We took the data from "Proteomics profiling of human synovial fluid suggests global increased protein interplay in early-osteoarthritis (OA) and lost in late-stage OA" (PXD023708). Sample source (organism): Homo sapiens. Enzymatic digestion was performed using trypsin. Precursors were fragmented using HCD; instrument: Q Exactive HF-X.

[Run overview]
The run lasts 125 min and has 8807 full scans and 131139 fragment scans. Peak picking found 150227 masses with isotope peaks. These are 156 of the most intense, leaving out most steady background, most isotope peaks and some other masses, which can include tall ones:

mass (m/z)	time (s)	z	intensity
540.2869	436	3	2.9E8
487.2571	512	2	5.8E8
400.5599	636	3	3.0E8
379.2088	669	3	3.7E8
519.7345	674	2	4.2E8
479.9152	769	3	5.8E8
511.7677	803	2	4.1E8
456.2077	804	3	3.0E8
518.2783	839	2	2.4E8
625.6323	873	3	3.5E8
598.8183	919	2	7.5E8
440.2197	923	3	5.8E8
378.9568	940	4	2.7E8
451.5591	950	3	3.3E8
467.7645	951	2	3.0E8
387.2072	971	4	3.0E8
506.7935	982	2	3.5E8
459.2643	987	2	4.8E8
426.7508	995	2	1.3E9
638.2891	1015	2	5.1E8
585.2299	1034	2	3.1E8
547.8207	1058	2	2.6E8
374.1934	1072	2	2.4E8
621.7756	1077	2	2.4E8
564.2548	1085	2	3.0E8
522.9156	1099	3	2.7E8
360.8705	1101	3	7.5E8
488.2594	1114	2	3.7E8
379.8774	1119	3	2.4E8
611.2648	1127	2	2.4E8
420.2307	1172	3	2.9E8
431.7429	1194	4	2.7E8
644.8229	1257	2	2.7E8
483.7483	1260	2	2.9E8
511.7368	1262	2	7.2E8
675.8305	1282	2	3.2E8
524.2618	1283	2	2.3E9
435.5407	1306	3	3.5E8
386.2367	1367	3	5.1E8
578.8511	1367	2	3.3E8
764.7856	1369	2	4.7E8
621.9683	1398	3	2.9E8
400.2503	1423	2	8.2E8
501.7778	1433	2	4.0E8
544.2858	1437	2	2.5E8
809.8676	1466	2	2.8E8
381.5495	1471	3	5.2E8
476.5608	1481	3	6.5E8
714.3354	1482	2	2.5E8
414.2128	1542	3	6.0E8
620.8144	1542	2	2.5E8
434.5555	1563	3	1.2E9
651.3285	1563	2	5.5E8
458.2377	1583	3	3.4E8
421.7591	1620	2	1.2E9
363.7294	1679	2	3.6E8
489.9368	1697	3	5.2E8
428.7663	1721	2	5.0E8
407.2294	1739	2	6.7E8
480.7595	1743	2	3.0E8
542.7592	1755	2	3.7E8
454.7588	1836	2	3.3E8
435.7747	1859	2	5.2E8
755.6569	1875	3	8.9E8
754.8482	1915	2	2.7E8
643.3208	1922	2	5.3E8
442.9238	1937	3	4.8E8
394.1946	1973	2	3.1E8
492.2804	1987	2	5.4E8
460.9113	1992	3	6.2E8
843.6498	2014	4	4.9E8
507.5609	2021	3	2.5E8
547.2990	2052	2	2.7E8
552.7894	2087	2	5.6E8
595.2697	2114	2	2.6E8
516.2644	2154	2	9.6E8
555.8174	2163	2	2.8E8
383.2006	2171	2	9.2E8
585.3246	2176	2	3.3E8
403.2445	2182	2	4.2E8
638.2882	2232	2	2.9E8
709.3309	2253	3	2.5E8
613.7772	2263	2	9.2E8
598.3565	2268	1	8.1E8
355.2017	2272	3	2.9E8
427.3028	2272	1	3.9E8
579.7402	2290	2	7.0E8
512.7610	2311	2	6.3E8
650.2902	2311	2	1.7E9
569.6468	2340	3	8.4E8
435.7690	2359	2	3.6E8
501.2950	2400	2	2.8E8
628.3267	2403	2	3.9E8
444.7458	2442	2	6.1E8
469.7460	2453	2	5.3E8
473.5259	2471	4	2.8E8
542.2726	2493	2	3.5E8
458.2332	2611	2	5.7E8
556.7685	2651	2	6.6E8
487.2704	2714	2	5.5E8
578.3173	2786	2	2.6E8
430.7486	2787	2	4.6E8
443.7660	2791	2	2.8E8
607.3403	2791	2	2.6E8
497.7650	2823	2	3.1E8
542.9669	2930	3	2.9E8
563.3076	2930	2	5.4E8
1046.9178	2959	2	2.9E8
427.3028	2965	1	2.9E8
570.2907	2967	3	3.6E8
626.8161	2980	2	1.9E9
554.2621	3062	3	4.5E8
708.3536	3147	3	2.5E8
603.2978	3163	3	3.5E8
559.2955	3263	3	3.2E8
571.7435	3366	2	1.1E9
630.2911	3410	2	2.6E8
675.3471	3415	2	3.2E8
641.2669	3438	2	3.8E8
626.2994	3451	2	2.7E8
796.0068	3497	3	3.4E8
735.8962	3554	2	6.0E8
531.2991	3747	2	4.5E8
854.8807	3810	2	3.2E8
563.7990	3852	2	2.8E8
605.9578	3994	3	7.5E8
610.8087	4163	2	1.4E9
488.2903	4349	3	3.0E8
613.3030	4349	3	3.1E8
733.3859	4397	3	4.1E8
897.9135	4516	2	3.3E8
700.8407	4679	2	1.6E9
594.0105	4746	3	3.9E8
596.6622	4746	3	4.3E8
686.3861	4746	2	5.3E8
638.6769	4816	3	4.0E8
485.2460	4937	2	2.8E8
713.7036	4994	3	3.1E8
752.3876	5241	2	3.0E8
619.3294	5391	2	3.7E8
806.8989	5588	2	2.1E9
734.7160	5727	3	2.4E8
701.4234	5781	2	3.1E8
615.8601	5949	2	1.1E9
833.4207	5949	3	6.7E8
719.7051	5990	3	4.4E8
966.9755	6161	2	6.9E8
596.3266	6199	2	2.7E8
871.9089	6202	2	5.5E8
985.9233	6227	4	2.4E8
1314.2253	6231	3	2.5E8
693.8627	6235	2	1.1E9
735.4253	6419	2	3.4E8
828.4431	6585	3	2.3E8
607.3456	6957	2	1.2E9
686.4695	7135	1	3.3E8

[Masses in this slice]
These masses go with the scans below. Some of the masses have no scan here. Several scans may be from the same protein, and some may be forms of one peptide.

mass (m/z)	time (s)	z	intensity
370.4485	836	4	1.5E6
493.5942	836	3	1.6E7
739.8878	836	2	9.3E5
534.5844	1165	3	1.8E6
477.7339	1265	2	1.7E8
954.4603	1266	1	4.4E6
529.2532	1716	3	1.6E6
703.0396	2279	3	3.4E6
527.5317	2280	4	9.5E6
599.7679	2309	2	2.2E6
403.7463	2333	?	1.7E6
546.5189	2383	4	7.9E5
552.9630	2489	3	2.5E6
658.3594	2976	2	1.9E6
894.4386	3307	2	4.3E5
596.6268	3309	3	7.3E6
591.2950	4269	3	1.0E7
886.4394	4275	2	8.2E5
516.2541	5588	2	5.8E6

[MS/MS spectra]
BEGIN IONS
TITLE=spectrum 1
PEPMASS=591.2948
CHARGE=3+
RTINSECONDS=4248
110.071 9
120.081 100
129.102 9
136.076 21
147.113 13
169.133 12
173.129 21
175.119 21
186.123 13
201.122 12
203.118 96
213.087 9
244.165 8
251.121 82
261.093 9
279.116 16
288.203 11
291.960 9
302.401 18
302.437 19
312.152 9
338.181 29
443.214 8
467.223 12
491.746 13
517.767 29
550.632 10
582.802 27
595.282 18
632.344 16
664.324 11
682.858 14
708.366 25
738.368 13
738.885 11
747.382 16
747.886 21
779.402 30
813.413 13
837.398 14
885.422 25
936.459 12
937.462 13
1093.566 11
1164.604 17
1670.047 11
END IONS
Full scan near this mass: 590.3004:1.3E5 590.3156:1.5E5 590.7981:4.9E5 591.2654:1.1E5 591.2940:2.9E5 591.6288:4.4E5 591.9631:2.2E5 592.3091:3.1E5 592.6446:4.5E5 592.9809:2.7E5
Ion assignments: 120.08 is Imm-F, 251.12 is a(2), 779.40 is y(6), 338.18 is y(2), 582.80 is y(9)++, 708.37 is y(5), 173.13 is int(TV-CO), 747.89 is y(12)++ isotope, 175.12 is y(1), 136.08 is Imm-Y, 595.28 is y(4), 1164.60 is y(9), 747.38 is y(12)++, 632.34 is y(10)++, 279.12 is b(2), 682.86 is y(11)++, 467.22 is y(3), 201.12 is int(TV), 1093.57 is y(8)
Rank 1: FMETVAEK[Carbamidomethyl]ALQEYR
Conf.: moderate, 70%
Competing matches: FMETVAE[Carbamidomethyl]KALQEYR (very weak, 5%); something else (very weak, 25%)
The doubt is over which residue is modified.
Protein: Clusterin (CLU, P10909), if the peptide is right

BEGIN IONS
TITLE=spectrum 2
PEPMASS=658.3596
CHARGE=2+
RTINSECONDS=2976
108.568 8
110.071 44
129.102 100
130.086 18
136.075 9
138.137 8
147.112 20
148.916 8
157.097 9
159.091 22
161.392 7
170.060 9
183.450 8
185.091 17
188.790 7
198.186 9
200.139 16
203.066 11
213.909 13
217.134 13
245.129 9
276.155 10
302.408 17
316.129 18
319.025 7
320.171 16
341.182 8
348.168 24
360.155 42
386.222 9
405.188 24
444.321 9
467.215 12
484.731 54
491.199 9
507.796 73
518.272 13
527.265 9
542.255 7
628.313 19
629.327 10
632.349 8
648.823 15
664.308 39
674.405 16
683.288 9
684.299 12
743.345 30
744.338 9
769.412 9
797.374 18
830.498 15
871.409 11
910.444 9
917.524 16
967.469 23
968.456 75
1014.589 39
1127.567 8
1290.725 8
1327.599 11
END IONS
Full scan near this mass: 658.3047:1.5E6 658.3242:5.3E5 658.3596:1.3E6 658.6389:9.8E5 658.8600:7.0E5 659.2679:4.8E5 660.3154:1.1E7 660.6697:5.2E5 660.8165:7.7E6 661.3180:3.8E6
Ion assignments: 129.10 is y(1)-H2O, 507.80 is y(10)++, 1014.59 is y(10), 743.35 is b(8), 147.11 is y(1), 130.09 is y(1)-NH3, 674.41 is y(6), 917.52 is y(9), 830.50 is y(8), 203.07 is b(2), 444.32 is y(4), 341.18 is int(VPSG)
Rank 1: SDVPSGVTEVVVK
Conf.: very strong, 99%
Protein: Clusterin (CLU, P10909)

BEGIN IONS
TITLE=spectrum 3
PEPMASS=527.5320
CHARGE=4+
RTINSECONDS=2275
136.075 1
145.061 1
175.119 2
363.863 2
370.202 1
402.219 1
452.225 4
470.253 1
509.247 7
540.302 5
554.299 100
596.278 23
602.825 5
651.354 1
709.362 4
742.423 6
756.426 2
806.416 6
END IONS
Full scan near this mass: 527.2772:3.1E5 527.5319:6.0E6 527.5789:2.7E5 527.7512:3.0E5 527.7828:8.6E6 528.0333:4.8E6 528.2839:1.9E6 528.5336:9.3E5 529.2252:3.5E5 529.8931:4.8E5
Ion assignments: 554.30 is b(10)++, 596.28 is y(6), 509.25 is y(5), 806.42 is y(8), 602.83 is b(11)++, 709.36 is y(7), 452.23 is y(4), 756.43 is b(14)++, 175.12 is y(1), 651.35 is b(12)++, 402.22 is b(11)+++, 470.25 is b(8)++, 136.08 is Imm-Y, 145.06 is int(SG)
Rank 1: REEAPSLRPAPPPISGGGYR
Conf.: strong, 90%
Protein: Fibrinogen beta chain (FGB, P02675)

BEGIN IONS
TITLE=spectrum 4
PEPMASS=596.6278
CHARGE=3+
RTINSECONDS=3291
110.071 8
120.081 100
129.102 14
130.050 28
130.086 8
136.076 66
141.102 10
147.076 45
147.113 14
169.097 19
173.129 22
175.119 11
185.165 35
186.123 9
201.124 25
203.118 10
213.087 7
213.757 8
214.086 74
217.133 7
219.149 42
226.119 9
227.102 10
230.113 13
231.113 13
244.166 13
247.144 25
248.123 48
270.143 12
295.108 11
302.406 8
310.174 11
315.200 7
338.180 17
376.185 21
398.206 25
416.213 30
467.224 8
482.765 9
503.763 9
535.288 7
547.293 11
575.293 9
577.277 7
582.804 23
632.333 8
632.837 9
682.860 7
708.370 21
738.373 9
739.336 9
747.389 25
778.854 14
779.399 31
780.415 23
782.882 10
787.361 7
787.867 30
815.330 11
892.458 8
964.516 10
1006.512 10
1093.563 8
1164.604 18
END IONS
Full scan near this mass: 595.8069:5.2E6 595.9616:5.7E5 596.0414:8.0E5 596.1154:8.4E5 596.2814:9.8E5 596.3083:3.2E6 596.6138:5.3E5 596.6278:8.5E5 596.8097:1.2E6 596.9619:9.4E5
Ion assignments: 120.08 is Imm-F, 136.08 is Imm-Y, 779.40 is y(6), 747.39 is y(12)++, 582.80 is y(9)++, 708.37 is y(5), 1164.60 is y(9), 338.18 is y(2), 231.11 is b(2)-CH4SO, 295.11 is b(2), 175.12 is y(1), 547.29 is y(8)++, 964.52 is y(7), 738.37 is y(12)-H2O++, 575.29 is prec-CH4SO+++, 482.77 is y(7)++, 632.84 is y(10)++ isotope, 1093.56 is y(8), 632.33 is y(10)++, 467.22 is y(3), 682.86 is y(11)++, 577.28 is y(4)-H2O
Rank 1: FM[Oxidation]ETVAEK[Carbamidomethyl]ALQEYR
Conf.: strong, 90%
Protein: Clusterin (CLU, P10909)

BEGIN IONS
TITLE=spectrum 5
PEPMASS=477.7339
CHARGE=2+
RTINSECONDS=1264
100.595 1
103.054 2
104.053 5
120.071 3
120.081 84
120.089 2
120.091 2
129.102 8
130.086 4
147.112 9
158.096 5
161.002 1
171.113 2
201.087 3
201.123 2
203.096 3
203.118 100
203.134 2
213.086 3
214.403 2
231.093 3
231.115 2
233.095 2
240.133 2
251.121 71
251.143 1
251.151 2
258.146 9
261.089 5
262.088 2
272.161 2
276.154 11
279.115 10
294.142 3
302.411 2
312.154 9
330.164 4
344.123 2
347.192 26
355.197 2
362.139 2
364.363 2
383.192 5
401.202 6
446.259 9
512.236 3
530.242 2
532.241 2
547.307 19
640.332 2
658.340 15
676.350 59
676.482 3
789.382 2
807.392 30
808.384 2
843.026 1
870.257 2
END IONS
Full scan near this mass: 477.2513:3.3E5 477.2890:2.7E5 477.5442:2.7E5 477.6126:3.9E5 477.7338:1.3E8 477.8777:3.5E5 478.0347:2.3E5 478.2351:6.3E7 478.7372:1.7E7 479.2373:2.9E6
Ion assignments: 120.08 is Imm-F, 251.12 is a(2), 676.35 is y(6), 807.39 is y(7), 347.19 is y(3), 547.31 is y(5), 658.34 is y(6)-H2O, 276.15 is y(2), 279.12 is b(2), 446.26 is y(4), 147.11 is y(1), 258.15 is y(2)-H2O, 129.10 is y(1)-H2O, 401.20 is int(ETVA), 104.05 is Imm-M, 261.09 is int(ME), 330.16 is y(3)-NH3, 130.09 is y(1)-NH3, 201.09 is int(AE), 789.38 is y(7)-H2O, 201.12 is int(TV), 362.14 is int(MET), 272.16 is int(TVA), 171.11 is int(VA), 233.10 is int(ME-CO)
Rank 1: FMETVAEK
Conf.: very strong, 99%
Protein: Clusterin (CLU, P10909)

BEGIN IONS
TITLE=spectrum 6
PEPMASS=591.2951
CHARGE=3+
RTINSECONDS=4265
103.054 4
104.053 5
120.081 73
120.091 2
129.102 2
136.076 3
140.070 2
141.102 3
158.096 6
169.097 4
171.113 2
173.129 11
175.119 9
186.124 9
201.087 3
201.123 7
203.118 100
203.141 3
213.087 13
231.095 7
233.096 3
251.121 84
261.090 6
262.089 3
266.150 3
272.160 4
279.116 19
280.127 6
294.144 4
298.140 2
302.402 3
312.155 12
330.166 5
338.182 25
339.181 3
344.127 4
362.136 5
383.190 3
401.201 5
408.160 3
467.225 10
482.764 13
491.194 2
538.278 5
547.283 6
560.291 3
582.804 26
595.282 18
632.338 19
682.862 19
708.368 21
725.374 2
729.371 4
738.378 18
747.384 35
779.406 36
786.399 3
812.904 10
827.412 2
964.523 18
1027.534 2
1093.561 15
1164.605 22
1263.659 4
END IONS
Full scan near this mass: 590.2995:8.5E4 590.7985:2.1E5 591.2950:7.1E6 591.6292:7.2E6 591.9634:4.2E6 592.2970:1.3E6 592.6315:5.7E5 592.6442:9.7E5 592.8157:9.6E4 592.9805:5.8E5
Compared with scan 4, the neutral mass is about 16.00 Da lighter. The peaks in common include that scan's y(7)++, y(8), y(8)++, y(9), y(9)++, y(10)++, y(11)++ and y(12)++. Shifted by that mass: scan 4's b(2) to 279.12.
Ion assignments: 251.12 is a(2), 120.08 is Imm-F, 779.41 is y(6), 747.38 is y(12)++, 582.80 is y(9)++, 338.18 is y(2), 1164.61 is y(9), 708.37 is y(5), 632.34 is y(10)++, 279.12 is b(2), 682.86 is y(11)++, 964.52 is y(7), 595.28 is y(4), 738.38 is y(12)-H2O++, 1093.56 is y(8), 213.09 is int(ET-H2O), 482.76 is y(7)++, 312.16 is int(ETV-H2O), 173.13 is int(TV-CO), 812.90 is y(13)++, 467.23 is y(3), 175.12 is y(1), 231.10 is int(ET), 201.12 is int(TV), 547.28 is y(8)++, 261.09 is int(ME), 401.20 is int(ETVA), 362.14 is int(MET), 330.17 is int(ETV), 104.05 is Imm-M, 538.28 is y(8)-H2O++, 344.13 is int(MET-H2O), 1263.66 is y(10), 272.16 is int(TVA), 201.09 is int(AE), 233.10 is int(ME-CO), 408.16 is b(3), 136.08 is Imm-Y, 171.11 is int(VA), 491.19 is b(4)-H2O
Rank 1: FMETVAEK[Carbamidomethyl]ALQEYR
Conf.: strong, 90%
Protein: Clusterin (CLU, P10909)

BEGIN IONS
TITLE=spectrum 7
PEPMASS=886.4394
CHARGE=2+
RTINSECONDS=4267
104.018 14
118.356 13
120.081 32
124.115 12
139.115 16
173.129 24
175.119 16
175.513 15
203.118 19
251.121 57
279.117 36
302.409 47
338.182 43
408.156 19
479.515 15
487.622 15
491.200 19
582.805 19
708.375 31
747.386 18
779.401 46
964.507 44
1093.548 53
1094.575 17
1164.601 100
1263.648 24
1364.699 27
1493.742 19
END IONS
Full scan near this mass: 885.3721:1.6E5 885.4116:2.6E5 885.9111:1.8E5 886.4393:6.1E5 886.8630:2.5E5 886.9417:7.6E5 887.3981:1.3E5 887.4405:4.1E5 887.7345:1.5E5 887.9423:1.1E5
The same neutral mass as scan 6, in a different charge state and at about the same time. The peaks in common include scan 6's y(5), y(6), y(7), y(8), y(9), y(9)++, y(10) and y(12)++.
Ion assignments: 1164.60 is y(9), 251.12 is a(2), 1093.55 is y(8), 779.40 is y(6), 964.51 is y(7), 338.18 is y(2), 279.12 is b(2), 120.08 is Imm-F, 708.38 is y(5), 1364.70 is y(11), 1263.65 is y(10), 491.20 is b(4)-H2O, 582.81 is y(9)++, 408.16 is b(3), 1493.74 is y(12), 747.39 is y(12)++, 175.12 is y(1)
Rank 1: FMETVAEK[Carbamidomethyl]ALQEYR
Conf.: moderate, 75%
Competing matches: something else (very weak, 25%)
Protein: Clusterin (CLU, P10909), if the peptide is right

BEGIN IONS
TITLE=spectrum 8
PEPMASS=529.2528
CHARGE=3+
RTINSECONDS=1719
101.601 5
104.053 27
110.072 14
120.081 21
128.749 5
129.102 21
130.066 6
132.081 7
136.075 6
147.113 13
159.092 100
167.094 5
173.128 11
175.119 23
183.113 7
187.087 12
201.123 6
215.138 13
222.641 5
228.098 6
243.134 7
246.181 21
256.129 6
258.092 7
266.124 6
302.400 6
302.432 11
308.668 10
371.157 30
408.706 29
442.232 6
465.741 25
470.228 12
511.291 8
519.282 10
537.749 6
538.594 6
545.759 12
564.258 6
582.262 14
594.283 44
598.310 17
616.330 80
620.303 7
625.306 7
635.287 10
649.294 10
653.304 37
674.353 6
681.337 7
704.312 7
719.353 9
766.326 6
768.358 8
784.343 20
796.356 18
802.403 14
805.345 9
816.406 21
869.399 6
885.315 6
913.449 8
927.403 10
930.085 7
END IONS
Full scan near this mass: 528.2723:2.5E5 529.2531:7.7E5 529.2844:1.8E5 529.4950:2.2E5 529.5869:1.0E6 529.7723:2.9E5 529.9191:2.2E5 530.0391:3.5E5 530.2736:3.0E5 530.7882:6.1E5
Ion assignments: 159.09 is Imm-W, 616.33 is y(6), 653.30 is b(8), 371.16 is int(PGTD), 104.05 is Imm-M, 129.10 is y(1)-H2O, 246.18 is y(2), 784.34 is b(9), 598.31 is y(6)-H2O, 110.07 is Imm-H, 802.40 is y(7), 582.26 is b(7), 147.11 is y(1), 635.29 is b(8)-H2O, 308.67 is y(6)++, 519.28 is y(5), 625.31 is a(8), 766.33 is b(9)-H2O, 564.26 is b(7)-H2O, 266.12 is b(3), 256.13 is int(PGT)
Rank 1: AGHTSGAAMWPGTDVK
Conf.: very strong, 99%
Protein: Ectonucleotide pyrophosphatase/phosphodiesterase family member 5 (ENPP5, Q9UJA9)

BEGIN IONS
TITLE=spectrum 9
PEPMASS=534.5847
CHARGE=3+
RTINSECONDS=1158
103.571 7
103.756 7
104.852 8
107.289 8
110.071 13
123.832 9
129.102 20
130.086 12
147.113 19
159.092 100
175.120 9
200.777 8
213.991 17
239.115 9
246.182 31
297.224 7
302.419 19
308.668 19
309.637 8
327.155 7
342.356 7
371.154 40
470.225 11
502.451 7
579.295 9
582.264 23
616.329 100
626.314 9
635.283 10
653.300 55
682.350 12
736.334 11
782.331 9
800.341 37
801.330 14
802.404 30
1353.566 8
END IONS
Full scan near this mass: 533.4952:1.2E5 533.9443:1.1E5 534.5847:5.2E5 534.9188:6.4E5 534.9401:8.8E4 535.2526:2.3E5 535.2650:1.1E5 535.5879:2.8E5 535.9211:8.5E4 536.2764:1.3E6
Relative to scan 8, this peptide measures about 16.00 Da heavier. The peaks in common include scan 8's b(7), b(8), y(1), y(2), y(6), y(6)++ and y(7). Shifted by that mass: that scan's b(9) to 800.34.
Ion assignments: 159.09 is Imm-W, 616.33 is y(6), 653.30 is b(8), 371.15 is int(PGTD), 800.34 is b(9), 246.18 is y(2), 802.40 is y(7), 582.26 is b(7), 129.10 is y(1)-H2O, 147.11 is y(1), 308.67 is y(6)++, 110.07 is Imm-H, 130.09 is y(1)-NH3, 470.23 is int(PGTDV), 736.33 is b(9)-CH4SO, 635.28 is b(8)-H2O, 239.12 is int(HT), 782.33 is b(9)-H2O, 327.16 is b(8)++
Rank 1: AGHTSGAAM[Oxidation]WPGTDVK
Conf.: strong, 90%
Protein: Ectonucleotide pyrophosphatase/phosphodiesterase family member 5 (ENPP5, Q9UJA9)

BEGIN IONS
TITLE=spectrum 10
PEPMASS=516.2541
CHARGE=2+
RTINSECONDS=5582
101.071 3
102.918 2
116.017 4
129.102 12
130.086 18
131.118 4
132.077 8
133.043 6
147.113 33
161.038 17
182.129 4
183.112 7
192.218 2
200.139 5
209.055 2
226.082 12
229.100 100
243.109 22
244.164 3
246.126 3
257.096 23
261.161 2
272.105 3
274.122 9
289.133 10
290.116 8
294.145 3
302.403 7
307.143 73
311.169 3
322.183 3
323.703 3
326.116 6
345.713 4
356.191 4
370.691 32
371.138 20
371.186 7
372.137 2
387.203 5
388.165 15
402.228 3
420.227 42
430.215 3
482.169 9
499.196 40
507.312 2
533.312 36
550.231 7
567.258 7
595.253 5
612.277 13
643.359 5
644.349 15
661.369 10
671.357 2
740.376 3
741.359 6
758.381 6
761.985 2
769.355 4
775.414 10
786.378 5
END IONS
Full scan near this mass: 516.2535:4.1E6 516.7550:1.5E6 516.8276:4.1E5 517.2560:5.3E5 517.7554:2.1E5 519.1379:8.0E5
Ion assignments: 307.14 is y(2), 420.23 is y(3), 499.20 is b(4), 533.31 is y(4), 147.11 is y(1), 371.14 is b(3), 130.09 is y(1)-NH3, 644.35 is y(5)-NH3, 612.28 is b(5), 226.08 is int(N[Ammonia-loss]Q), 129.10 is y(1)-H2O, 289.13 is y(2)-H2O, 661.37 is y(5), 482.17 is b(4)-NH3, 274.12 is b(2), 290.12 is y(2)-NH3, 371.19 is y(6)-NH3++, 758.38 is y(6), 741.36 is y(6)-NH3, 133.04 is a(1), 595.25 is b(5)-NH3, 387.20 is int(LLC[Carbamidomethyl]), 101.07 is Imm-Q, 246.13 is a(2)
Rank 1: C[Carbamidomethyl]IN[Ammonia-loss]QLLC[Carbamidomethyl]K
Conf.: moderate, 75%
Competing matches: something else (very weak, 25%)
Protein: Selenoprotein P (SELENOP, P49908), if the peptide is right

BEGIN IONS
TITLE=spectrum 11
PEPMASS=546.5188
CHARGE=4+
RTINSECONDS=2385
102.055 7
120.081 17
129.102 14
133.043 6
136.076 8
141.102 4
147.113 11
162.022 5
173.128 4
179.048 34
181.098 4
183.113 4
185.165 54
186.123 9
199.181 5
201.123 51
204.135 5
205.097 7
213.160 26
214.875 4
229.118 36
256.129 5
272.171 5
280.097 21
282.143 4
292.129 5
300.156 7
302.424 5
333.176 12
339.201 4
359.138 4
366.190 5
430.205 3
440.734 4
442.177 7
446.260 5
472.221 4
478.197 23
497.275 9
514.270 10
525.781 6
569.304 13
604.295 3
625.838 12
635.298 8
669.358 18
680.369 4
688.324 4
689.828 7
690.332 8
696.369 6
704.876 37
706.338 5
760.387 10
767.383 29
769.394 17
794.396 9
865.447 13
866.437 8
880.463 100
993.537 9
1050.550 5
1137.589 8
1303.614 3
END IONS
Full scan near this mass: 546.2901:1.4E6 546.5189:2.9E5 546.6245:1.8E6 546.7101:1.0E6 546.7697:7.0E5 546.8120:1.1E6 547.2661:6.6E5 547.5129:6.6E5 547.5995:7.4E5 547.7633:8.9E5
Ion assignments: 120.08 is Imm-F, 129.10 is y(1)-H2O, 147.11 is y(1), 186.12 is y(2)-H2O, 136.08 is Imm-Y, 690.33 is b(5), 635.30 is y(6), 689.83 is b(11)++, 204.14 is y(2), 706.34 is y(7), 688.32 is y(7)-H2O, 604.30 is b(9)++, 430.21 is b(3)
Rank 1: KWDPYK[Carbamidomethyl]QGFGNVATNTDGK
Conf.: weak, 40%
Competing matches: something else (weak, 60%)
Protein: Fibrinogen beta chain (FGB, P02675), if the peptide is right

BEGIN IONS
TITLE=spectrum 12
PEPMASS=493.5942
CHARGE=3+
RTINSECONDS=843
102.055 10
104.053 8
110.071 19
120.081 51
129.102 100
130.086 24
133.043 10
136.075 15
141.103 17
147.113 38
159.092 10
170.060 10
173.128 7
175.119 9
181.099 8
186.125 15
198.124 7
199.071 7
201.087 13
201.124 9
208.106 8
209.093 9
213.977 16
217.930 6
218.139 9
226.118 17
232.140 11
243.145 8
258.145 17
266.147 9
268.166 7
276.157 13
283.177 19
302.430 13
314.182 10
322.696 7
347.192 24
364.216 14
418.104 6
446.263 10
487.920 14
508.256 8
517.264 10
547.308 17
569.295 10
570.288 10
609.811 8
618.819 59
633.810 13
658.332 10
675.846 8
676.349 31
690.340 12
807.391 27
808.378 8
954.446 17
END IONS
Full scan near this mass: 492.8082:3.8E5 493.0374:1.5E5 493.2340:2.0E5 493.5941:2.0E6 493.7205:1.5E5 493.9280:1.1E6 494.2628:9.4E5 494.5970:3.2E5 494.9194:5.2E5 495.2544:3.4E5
Compared with scan 5, the neutral mass is about 524.31 Da heavier. Recurring here: that scan's y(1), y(2), y(3), y(4), y(5), y(6) and y(7).
Ion assignments: 129.10 is y(1)-H2O, 618.82 is y(10)++, 120.08 is Imm-F, 147.11 is y(1), 676.35 is y(6), 807.39 is y(7), 130.09 is y(1)-NH3, 347.19 is y(3), 283.18 is int(PK[Carbamidomethyl]), 954.45 is y(8), 226.12 is b(2)-NH3, 547.31 is y(5), 258.15 is y(2)-H2O, 487.92 is prec-NH3+++, 201.09 is int(AE), 276.16 is y(2), 570.29 is y(9)++, 658.33 is y(6)-H2O, 102.06 is Imm-E, 517.26 is b(8)++, 446.26 is y(4), 201.12 is int(TV), 243.15 is b(2), 104.05 is Imm-M, 508.26 is b(8)-H2O++, 675.85 is y(11)++, 609.81 is y(10)-H2O++, 173.13 is int(TV-CO)
Rank 1: KNPK[Carbamidomethyl]FMETVAEK
Conf.: strong, 90%
Protein: Clusterin (CLU, P10909)

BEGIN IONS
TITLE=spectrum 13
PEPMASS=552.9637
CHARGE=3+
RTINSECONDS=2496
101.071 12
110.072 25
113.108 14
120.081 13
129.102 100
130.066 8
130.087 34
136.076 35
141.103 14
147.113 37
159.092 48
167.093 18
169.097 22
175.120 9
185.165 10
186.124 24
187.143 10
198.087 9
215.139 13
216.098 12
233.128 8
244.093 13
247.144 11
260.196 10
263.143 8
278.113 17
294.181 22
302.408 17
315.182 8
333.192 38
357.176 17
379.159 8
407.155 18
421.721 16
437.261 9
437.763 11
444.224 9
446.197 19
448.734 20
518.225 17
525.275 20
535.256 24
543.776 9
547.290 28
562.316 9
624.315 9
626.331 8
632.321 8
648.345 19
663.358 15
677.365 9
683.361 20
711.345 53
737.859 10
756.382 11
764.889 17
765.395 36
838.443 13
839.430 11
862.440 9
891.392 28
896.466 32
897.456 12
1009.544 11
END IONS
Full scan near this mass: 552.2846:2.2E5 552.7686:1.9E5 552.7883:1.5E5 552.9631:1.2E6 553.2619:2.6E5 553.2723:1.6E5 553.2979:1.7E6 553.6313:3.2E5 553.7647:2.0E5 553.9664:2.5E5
Ion assignments: 129.10 is y(1)-H2O, 711.35 is y(5), 159.09 is Imm-W, 333.19 is y(2), 147.11 is y(1), 136.08 is Imm-Y, 130.09 is y(1)-NH3, 896.47 is y(6), 547.29 is prec-NH3+++, 535.26 is b(4), 448.73 is y(6)++, 683.36 is y(10)++, 407.16 is int(YNE), 764.89 is y(11)++, 357.18 is int(NEL), 518.23 is b(4)-NH3, 101.07 is Imm-Q, 756.38 is y(11)-NH3++, 1009.54 is y(7), 624.32 is y(4), 444.22 is y(3)-NH3, 379.16 is int(SYQ), 315.18 is y(2)-H2O
Rank 1: KYNELLK[Carbamidomethyl]SYQWK
Conf.: strong, 90%
Protein: Clusterin (CLU, P10909)

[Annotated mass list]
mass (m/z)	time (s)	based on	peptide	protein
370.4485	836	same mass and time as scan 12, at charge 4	KNPK[Carbamidomethyl]FMETVAEK	CLU
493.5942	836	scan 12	KNPK[Carbamidomethyl]FMETVAEK	CLU
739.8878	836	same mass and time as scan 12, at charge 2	KNPK[Carbamidomethyl]FMETVAEK	CLU
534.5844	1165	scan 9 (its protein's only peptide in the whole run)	AGHTSGAAM[Oxidation]WPGTDVK	ENPP5 (rests on one peptide)
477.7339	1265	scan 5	FMETVAEK	CLU
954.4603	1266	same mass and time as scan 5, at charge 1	FMETVAEK	CLU
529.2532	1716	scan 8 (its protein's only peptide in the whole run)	AGHTSGAAMWPGTDVK	ENPP5 (rests on one peptide)
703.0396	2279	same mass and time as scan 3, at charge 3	REEAPSLRPAPPPISGGGYR	FGB
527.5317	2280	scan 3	REEAPSLRPAPPPISGGGYR	FGB
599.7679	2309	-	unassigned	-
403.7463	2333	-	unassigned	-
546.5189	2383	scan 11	KWDPYK[Carbamidomethyl]QGFGNVATNTDGK (only a guess)	FGB, if the peptide is right
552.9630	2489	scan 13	KYNELLK[Carbamidomethyl]SYQWK	CLU
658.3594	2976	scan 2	SDVPSGVTEVVVK	CLU
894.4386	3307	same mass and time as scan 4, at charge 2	FM[Oxidation]ETVAEK[Carbamidomethyl]ALQEYR	CLU
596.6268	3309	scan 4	FM[Oxidation]ETVAEK[Carbamidomethyl]ALQEYR	CLU
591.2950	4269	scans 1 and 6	FMETVAEK[Carbamidomethyl]ALQEYR	CLU
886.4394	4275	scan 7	FMETVAEK[Carbamidomethyl]ALQEYR (uncertain)	CLU, if the peptide is right
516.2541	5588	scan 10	C[Carbamidomethyl]IN[Ammonia-loss]QLLC[Carbamidomethyl]K (uncertain)	SELENOP, if the peptide is right

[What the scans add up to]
- Scans 2, 4, 5, 6, 12 and 13: 5 peptides of Clusterin (CLU, P10909). These scans cover residues 340-351, 396-408 and 426-443 of its 449 residues. Scans 1 and 7 may belong here too.